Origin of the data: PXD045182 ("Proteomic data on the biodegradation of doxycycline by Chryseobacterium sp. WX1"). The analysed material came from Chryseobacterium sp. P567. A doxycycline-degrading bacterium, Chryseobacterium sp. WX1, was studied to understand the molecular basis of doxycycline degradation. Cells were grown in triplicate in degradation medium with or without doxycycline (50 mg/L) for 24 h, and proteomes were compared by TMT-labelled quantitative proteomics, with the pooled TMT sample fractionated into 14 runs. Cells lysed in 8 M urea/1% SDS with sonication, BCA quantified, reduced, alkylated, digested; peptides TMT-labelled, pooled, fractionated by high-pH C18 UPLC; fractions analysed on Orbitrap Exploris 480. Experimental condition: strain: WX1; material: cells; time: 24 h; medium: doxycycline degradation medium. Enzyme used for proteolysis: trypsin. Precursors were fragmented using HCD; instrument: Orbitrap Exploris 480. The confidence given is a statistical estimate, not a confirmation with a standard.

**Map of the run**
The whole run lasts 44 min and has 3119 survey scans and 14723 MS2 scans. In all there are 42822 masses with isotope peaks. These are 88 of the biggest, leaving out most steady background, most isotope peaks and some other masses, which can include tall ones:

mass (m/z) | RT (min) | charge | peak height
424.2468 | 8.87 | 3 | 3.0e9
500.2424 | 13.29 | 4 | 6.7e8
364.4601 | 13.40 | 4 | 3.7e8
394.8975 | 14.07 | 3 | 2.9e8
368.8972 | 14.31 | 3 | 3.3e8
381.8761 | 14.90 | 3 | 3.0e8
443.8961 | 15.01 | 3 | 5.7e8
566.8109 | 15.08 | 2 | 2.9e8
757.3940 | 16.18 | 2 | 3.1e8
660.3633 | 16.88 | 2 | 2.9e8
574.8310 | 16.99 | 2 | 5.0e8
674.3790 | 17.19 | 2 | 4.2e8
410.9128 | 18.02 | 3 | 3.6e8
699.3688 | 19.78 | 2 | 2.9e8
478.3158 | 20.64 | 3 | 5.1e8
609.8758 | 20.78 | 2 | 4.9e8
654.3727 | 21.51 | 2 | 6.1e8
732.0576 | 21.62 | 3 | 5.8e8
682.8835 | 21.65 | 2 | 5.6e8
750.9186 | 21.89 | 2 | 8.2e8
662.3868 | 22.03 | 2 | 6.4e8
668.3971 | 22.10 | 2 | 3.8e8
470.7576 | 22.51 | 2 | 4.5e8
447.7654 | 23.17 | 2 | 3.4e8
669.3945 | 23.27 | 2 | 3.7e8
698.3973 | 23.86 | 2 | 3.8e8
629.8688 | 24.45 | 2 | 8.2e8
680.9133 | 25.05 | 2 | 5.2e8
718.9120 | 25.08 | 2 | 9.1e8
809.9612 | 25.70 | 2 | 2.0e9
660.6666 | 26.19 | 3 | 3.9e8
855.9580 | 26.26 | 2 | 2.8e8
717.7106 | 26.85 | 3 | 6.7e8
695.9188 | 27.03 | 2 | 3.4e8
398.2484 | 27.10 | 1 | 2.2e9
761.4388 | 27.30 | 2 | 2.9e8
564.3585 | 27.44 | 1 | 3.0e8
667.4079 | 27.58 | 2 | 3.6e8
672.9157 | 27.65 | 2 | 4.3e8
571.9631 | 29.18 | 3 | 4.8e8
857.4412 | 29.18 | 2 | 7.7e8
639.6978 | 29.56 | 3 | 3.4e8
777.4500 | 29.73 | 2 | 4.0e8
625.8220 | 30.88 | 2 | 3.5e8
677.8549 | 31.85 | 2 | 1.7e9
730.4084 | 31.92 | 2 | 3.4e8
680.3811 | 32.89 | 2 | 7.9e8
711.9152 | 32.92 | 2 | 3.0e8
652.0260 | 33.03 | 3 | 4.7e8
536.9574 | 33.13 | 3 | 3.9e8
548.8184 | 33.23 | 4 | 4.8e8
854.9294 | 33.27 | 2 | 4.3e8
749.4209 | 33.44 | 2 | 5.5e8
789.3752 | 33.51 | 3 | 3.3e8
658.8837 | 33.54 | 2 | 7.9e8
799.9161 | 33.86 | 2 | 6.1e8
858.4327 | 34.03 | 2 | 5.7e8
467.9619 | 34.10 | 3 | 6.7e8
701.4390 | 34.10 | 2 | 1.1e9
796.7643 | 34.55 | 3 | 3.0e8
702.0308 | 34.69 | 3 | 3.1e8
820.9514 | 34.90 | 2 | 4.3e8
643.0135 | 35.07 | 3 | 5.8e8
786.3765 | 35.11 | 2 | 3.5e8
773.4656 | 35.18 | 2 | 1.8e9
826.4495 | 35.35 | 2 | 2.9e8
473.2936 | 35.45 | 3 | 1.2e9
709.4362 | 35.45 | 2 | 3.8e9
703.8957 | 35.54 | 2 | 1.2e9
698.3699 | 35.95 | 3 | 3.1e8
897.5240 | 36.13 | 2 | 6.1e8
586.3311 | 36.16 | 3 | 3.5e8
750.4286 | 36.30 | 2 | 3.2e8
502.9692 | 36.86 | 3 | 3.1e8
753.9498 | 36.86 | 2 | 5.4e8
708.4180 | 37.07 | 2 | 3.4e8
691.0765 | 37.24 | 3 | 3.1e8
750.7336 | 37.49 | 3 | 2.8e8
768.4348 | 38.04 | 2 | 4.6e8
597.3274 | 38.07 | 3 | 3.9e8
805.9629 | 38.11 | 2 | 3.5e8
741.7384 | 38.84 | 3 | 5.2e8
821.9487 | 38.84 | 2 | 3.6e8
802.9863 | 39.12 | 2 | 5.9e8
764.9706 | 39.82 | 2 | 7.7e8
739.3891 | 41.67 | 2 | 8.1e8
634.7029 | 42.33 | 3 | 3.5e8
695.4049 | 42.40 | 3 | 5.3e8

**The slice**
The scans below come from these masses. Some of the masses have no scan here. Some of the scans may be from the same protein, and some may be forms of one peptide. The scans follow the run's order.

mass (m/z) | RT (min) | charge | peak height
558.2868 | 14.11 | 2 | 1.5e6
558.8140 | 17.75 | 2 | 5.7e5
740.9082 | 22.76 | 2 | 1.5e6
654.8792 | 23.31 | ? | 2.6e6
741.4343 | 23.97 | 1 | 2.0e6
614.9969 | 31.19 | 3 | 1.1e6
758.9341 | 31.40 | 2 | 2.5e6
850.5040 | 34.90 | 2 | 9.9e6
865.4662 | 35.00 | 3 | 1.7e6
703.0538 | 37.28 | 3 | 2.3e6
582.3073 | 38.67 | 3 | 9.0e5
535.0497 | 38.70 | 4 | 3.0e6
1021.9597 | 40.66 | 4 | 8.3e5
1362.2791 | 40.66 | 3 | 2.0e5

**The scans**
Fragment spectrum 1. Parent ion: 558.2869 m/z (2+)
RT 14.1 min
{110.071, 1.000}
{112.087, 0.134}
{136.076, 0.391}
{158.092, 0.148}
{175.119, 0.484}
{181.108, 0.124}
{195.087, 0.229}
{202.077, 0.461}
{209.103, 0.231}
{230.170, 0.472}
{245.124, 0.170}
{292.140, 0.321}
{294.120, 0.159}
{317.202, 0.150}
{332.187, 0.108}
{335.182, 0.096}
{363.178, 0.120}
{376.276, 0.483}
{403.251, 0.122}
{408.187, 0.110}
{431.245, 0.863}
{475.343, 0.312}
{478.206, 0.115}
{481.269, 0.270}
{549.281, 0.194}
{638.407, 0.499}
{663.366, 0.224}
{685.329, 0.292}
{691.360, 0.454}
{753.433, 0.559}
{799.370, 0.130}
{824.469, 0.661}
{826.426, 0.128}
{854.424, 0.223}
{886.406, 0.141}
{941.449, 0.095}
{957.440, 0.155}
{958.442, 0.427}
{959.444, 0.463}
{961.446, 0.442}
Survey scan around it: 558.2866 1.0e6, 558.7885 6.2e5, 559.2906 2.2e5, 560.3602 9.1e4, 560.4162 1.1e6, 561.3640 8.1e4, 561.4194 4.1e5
Labelled peaks:
mz,ion
175.119,y1 +R
685.329,y5
799.370,y6 +N
317.202,b1 +(tmt)-S
431.245,b2 +N
691.360,b4 +PY
854.424,b5 +Y
941.449,b6 +S
158.092,y1-NH3
245.124,y2-NH3
408.187,y3-NH3
403.251,a2
663.366,a4
826.426,a5
549.281,precursor-H2O++
112.087,Imm-R-NH3
136.076,Imm-Y
230.170,cleaved tag
Possible peptides:
1. (tmt)-SNPYYSR	99%

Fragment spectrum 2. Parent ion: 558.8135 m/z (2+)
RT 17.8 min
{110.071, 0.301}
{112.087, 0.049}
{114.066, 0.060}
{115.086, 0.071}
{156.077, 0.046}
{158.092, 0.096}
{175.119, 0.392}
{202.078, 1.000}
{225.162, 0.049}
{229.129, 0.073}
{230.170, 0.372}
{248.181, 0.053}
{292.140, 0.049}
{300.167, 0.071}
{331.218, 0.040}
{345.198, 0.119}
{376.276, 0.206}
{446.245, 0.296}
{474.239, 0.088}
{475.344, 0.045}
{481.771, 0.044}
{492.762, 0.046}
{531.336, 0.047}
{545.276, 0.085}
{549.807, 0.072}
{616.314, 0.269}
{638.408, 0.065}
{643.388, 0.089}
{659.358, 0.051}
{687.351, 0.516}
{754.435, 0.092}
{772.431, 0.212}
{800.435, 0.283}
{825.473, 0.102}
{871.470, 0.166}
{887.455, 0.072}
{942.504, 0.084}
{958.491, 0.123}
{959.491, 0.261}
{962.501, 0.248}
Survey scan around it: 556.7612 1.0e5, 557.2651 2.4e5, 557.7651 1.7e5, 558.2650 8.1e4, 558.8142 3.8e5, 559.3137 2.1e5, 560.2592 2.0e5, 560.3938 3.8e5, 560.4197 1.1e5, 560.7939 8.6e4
Labelled peaks:
mz,ion
175.119,y1 +R
643.388,y7
772.431,y8 +E
345.198,b1 +(tmt)-D
474.239,b2 +E
545.276,b3 +A
616.314,b4 +A
687.351,b5 +A
800.435,b6 +L
871.470,b7 +A
942.504,b8 +A
158.092,y1-NH3
229.129,y2-NH3
300.167,y3-NH3
446.245,a2
659.358,a5
549.807,precursor-H2O++
112.087,Imm-R-NH3
230.170,cleaved tag
Possible peptides:
1. (tmt)-DEAAALAAR	99%

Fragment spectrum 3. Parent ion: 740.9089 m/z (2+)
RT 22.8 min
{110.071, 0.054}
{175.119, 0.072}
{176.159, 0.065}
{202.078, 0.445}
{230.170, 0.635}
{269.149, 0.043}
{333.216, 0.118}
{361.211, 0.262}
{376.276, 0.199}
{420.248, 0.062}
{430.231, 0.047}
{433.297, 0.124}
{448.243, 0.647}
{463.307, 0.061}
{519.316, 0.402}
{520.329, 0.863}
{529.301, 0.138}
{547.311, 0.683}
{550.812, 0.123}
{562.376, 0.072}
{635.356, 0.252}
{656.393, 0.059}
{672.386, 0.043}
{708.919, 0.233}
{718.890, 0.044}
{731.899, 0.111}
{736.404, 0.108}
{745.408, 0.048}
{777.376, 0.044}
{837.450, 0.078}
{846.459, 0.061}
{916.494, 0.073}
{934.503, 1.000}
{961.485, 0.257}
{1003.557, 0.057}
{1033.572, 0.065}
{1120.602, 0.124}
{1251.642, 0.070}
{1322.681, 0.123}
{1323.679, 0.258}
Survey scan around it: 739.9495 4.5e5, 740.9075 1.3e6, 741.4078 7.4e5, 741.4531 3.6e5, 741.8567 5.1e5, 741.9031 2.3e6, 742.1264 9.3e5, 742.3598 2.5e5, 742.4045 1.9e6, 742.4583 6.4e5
Labelled peaks:
mz,ion
376.276,y1 +K(tmt)
433.297,y2 +G
520.329,y3 +S
635.356,y4 +N(deam)
736.404,y5 +T
837.450,y6 +T
934.503,y7 +P
1033.572,y8 +V
1120.602,y9 +S
361.211,b1 +(tmt)-M
448.243,b2 +S
547.311,b3 +V
745.408,b5 +PT
846.459,b6 +T
961.485,b7 +N(deam)
916.494,y7-H2O
430.231,b2-H2O
529.301,b3-H2O
333.216,a1
420.248,a2
519.316,a3
731.899,precursor-H2O++
230.170,cleaved tag
Possible peptides:
1. (tmt)-MSVPTTN(deam)SGK(tmt)	99%

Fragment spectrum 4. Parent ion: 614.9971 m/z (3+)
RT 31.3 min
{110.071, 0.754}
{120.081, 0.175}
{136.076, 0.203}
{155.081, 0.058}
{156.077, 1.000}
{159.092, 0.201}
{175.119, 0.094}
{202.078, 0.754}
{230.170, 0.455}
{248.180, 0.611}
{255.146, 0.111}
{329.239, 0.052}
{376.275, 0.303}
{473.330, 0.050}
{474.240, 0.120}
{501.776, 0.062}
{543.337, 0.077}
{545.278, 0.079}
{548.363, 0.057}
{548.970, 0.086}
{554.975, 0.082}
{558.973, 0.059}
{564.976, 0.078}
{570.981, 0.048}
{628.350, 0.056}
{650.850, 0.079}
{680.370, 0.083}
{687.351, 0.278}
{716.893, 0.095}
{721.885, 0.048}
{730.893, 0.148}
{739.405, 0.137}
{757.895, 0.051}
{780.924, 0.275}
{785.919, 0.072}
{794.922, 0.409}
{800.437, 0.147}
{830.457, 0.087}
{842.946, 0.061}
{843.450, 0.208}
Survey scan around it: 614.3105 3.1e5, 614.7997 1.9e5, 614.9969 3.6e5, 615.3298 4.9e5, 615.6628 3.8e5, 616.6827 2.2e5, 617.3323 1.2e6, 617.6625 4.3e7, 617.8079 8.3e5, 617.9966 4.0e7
Labelled peaks: none
Possible peptides: unidentified

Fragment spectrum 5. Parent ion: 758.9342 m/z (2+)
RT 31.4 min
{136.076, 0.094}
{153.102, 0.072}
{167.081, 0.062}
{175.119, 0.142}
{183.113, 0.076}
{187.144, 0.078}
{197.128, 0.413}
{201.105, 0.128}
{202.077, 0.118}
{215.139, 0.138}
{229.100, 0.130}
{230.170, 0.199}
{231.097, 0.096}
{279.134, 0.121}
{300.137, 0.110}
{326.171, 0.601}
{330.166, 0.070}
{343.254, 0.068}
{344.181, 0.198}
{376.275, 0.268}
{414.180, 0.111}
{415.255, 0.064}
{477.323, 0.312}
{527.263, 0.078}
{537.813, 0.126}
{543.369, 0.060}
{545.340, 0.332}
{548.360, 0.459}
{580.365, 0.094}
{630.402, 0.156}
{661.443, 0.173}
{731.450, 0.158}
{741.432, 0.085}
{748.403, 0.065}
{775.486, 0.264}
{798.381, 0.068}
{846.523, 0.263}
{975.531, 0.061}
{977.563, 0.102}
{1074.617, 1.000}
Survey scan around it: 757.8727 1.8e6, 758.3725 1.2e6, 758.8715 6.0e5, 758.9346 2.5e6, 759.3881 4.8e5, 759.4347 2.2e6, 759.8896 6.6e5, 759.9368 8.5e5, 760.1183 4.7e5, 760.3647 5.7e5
Labelled peaks:
mz,ion
376.275,y1 +K(tmt)
477.323,y2 +T
548.360,y3 +A
661.443,y4 +L
775.486,y5 +N
846.523,y6 +A
977.563,y7 +M
1074.617,y8 +P
537.813,y8++
215.139,b2 +IT
344.181,b3 +E
415.255,y6-NH3++
197.128,b2-H2O
326.171,b3-H2O
187.144,a2
201.105,int PM-CO
229.100,int PM
231.097,int TE
300.137,int PMA
330.166,int TEV
414.180,int PMAN
527.263,int PMANL
230.170,cleaved tag
Possible peptides:
1. ITEVPMANLATK(tmt)	99%

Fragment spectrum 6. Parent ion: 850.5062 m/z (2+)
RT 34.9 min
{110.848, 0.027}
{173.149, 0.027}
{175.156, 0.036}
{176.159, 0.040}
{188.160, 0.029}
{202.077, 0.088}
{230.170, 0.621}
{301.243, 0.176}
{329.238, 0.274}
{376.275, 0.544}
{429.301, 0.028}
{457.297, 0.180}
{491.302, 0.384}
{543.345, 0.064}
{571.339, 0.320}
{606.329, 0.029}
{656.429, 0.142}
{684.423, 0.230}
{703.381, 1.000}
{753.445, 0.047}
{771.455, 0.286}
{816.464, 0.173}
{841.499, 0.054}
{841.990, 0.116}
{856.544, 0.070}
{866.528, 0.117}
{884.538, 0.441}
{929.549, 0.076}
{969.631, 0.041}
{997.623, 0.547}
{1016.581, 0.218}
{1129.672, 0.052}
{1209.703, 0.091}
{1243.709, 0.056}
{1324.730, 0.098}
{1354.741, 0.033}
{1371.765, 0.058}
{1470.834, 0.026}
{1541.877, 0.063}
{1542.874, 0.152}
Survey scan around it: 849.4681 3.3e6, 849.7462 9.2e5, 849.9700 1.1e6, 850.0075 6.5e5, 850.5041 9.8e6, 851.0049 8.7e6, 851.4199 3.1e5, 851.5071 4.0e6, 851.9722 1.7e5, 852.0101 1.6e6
Labelled peaks:
mz,ion
376.275,y1 +K(tmt)
491.302,y2 +D
606.329,y3 +D
703.381,y4 +P
816.464,y5 +I
929.549,y6 +L
1016.581,y7 +S
1129.672,y8 +I
1243.709,y9 +N
1371.765,y10 +Q
329.238,b1 +(tmt)-V
457.297,b2 +Q
571.339,b3 +N
684.423,b4 +I
771.455,b5 +S
884.538,b6 +L
997.623,b7 +I
1209.703,b9 +PD
1324.730,b10 +D
1354.741,y10-NH3
753.445,b5-H2O
866.528,b6-H2O
301.243,a1
429.301,a2
543.345,a3
656.429,a4
856.544,a6
969.631,a7
841.499,precursor-H2O++
841.990,precursor-NH3++
230.170,cleaved tag
Possible peptides:
1. (tmt)-VQNISLIPDDK(tmt)	99%

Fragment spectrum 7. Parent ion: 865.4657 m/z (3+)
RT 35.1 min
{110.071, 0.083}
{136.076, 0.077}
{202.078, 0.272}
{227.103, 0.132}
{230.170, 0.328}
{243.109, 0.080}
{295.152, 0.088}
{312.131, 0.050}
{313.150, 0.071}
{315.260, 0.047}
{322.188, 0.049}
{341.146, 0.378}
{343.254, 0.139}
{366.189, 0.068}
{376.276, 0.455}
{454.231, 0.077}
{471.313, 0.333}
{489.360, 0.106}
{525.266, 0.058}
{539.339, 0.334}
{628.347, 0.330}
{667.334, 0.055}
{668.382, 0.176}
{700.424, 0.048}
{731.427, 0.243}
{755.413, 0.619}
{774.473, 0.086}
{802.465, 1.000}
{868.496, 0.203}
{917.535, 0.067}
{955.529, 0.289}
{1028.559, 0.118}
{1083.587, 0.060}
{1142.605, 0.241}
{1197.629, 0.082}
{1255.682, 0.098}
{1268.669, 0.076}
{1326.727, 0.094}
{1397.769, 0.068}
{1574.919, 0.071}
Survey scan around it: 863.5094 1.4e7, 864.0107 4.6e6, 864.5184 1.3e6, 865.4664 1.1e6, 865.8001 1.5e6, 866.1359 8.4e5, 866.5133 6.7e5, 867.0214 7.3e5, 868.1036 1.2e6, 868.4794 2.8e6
Labelled peaks:
mz,ion
376.276,y1 +K(tmt)
539.339,y2 +Y
668.382,y3 +E
755.413,y4 +S
868.496,y5 +I
955.529,y6 +S
1083.587,y7 +Q
1197.629,y8 +N
1268.669,y9 +A
343.254,b1 +(tmt)-L
471.313,b2 +Q
731.427,b4 +PY
802.465,b5 +A
1028.559,b7 +PE
1142.605,b8 +N
1255.682,b9 +L
1326.727,b10 +A
1397.769,b11 +A
315.260,a1
774.473,a5
227.103,int PE
243.109,int NQ
341.146,int PEN
454.231,int PENL
525.266,int PENLA
136.076,Imm-Y
230.170,cleaved tag
Possible peptides:
1. (tmt)-LQPYAPENLAANQSISEYK(tmt)	99%

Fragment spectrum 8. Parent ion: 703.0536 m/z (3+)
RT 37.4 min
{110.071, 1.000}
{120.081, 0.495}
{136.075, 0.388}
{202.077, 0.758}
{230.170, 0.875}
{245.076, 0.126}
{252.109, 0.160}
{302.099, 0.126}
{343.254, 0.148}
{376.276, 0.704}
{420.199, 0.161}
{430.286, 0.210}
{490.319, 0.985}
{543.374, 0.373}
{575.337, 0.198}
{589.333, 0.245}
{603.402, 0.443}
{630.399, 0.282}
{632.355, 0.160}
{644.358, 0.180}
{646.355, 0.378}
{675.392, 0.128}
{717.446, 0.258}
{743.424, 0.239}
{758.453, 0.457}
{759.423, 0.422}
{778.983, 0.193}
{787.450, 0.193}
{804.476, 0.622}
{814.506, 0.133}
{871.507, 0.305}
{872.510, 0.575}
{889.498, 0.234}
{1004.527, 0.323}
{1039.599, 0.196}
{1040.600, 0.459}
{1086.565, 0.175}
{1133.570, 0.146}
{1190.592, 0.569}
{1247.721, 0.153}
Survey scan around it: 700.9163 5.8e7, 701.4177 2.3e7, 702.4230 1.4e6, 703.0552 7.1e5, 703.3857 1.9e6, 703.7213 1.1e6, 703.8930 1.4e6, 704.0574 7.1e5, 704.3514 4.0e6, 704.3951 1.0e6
Labelled peaks:
mz,ion
376.276,y1 +K(tmt)
490.319,y2 +N
603.402,y3 +L
717.446,y4 +N
804.476,y5 +S
343.254,b1 +(tmt)-I
430.286,b2 +S
543.374,b3 +I
630.399,b4 +S
758.453,b5 +Q
889.498,b6 +M
1004.527,b7 +D
1133.570,b8 +E
1190.592,b9 +G
787.450,y5-NH3
245.076,int DE
302.099,int DEG
230.170,cleaved tag
Possible peptides:
1. (tmt)-ISISQMDEGISNLNK(tmt)	99%

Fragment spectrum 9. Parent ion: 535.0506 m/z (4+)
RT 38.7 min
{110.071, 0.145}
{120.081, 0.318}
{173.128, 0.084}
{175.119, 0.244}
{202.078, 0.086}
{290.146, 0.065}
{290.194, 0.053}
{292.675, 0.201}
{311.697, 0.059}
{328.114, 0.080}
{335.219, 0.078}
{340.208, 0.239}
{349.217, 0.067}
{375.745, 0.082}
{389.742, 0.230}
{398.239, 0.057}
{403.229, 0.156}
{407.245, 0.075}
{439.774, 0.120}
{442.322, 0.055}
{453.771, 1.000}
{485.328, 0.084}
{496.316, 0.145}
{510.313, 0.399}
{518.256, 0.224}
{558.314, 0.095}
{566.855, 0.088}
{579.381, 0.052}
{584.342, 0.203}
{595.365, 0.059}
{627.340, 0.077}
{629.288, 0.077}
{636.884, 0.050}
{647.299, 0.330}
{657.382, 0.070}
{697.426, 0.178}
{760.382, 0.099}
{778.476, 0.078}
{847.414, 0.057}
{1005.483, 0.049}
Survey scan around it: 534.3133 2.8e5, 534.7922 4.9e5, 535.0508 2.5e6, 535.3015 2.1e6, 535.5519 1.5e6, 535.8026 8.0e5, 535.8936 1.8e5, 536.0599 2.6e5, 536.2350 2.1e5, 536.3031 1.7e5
Labelled peaks:
mz,ion
175.119,y1 +R
290.146,y2 +D
403.229,y3 +L
518.256,y4 +D
647.299,y5 +E
760.382,y6 +L
847.414,y7 +S
1005.483,y9 +GT
485.328,b3 +(tmt)-LAA
311.697,b4++ +H
340.208,b5++ +G
778.476,b6 +V
389.742,b6++
453.771,b7++ +Q
510.313,b8++ +I
566.855,b9++ +L
595.365,b10++ +G
629.288,y5-H2O
636.884,b11-H2O++
398.239,int GVQI
110.071,Imm-H
Possible peptides:
1. (tmt)-LAAHGVQILGTSLEDLDR	99%

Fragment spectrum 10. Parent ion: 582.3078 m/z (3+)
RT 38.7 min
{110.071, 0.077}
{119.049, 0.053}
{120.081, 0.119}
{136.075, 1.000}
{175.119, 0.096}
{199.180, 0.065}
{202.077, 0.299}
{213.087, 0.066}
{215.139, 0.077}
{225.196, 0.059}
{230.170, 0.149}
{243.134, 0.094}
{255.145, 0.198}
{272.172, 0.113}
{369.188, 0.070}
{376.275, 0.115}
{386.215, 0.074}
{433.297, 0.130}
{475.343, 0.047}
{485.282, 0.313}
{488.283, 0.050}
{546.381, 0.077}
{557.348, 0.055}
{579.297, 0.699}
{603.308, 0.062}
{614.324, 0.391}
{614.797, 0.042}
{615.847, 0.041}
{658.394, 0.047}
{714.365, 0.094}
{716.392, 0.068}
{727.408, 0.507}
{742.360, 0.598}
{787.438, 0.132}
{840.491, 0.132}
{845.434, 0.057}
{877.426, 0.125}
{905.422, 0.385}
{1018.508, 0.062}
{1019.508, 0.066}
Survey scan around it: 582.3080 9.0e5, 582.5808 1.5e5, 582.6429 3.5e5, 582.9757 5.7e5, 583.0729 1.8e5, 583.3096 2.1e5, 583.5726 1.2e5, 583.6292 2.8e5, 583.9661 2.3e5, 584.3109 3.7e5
Labelled peaks:
mz,ion
175.119,y1 +R
272.172,y2 +P
386.215,y3 +N
485.282,y4 +V
614.324,y5 +E
727.408,y6 +I
840.491,y7 +I
579.297,b3 +(tmt)-SFD
742.360,b4 +Y
905.422,b5 +Y
1018.508,b6 +I
255.145,y2-NH3
369.188,y3-NH3
714.365,a4
877.426,a5
215.139,int IE-CO
243.134,int IE
120.081,Imm-F
136.075,Imm-Y
230.170,cleaved tag
1019.508,b6 iso1
Possible peptides:
1. (tmt)-SFDYYIIEVNPR	99%

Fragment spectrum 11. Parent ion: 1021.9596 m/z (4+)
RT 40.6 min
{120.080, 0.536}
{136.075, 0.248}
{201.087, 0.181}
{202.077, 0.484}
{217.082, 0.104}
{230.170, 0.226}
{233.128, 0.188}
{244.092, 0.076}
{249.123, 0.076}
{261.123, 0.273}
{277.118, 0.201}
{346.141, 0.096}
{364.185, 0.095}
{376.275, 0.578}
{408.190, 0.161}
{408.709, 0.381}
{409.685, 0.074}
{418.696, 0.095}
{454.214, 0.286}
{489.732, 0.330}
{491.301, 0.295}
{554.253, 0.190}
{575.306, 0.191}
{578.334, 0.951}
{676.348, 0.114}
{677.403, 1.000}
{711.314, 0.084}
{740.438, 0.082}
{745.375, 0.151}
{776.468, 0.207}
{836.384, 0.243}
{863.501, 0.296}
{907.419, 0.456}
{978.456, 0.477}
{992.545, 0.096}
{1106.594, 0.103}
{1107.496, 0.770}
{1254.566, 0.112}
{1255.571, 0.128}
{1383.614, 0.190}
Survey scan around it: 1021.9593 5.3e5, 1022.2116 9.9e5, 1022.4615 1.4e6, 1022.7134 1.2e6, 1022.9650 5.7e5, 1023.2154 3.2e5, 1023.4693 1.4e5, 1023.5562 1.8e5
Labelled peaks:
mz,ion
376.275,y1 +K(tmt)
491.301,y2 +D
578.334,y3 +S
677.403,y4 +V
776.468,y5 +V
863.501,y6 +S
992.545,y7 +E
1106.594,y8 +N
575.306,b3 +(tmt)-MVD
676.348,b4 +T
836.384,b5 +C(cam)
907.419,b6 +A
978.456,b7 +A
1107.496,b8 +E
1254.566,b9 +F
1383.614,b10 +E
201.087,int AE
217.082,int DT
233.128,int PY-CO
244.092,int EN
249.123,int EF-CO
261.123,int PY
277.118,int EF
408.190,int PYF
120.080,Imm-F
136.075,Imm-Y
230.170,cleaved tag
1255.571,b9 iso1
Possible peptides:
1. (tmt)-MVDTC(cam)AAEFESETPYFYGTYEEENESVVSDK(tmt)	99%

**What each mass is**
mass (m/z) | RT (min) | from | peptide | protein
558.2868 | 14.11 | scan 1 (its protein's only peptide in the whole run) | (tmt)-SNPYYSR | msrB (rests on one peptide)
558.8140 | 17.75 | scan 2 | (tmt)-DEAAALAAR | carB
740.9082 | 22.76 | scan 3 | (tmt)-MSVPTTN(deam)SGK(tmt) | HlyD family efflux transporter periplasmic adaptor subunit (A0A411DSM0)
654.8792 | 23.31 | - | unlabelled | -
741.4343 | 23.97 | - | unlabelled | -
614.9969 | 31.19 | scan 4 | unlabelled | -
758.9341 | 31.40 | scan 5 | ITEVPMANLATK(tmt) | carB
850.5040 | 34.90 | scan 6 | (tmt)-VQNISLIPDDK(tmt) | HlyD family efflux transporter periplasmic adaptor subunit (A0A411DSM0)
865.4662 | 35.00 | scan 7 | (tmt)-LQPYAPENLAANQSISEYK(tmt) | HlyD family efflux transporter periplasmic adaptor subunit (A0A411DSM0)
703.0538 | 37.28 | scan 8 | (tmt)-ISISQMDEGISNLNK(tmt) | HlyD family efflux transporter periplasmic adaptor subunit (A0A411DSM0)
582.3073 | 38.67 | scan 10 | (tmt)-SFDYYIIEVNPR | carB
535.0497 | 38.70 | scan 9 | (tmt)-LAAHGVQILGTSLEDLDR | carB
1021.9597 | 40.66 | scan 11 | (tmt)-MVDTC(cam)AAEFESETPYFYGTYEEENESVVSDK(tmt) | carB
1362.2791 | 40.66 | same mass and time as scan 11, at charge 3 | (tmt)-MVDTC(cam)AAEFESETPYFYGTYEEENESVVSDK(tmt) | carB

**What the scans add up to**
- Scans 2, 5, 9, 10 and 11: 5 peptides of Carbamoyl phosphate synthase large chain (carB, A0A411DKQ7, Chryseobacterium indologenes). These scans cover residues 290-301, 522-552, 647-664, 848-859 and 949-957 of its 1059 residues.
- Scans 3, 6, 7 and 8: 4 peptides of HlyD family efflux transporter periplasmic adaptor subunit (EU348_20230, A0A411DSM0, Chryseobacterium indologenes). These scans cover residues 160-178, 238-252, 333-342 and 368-378 of its 434 residues.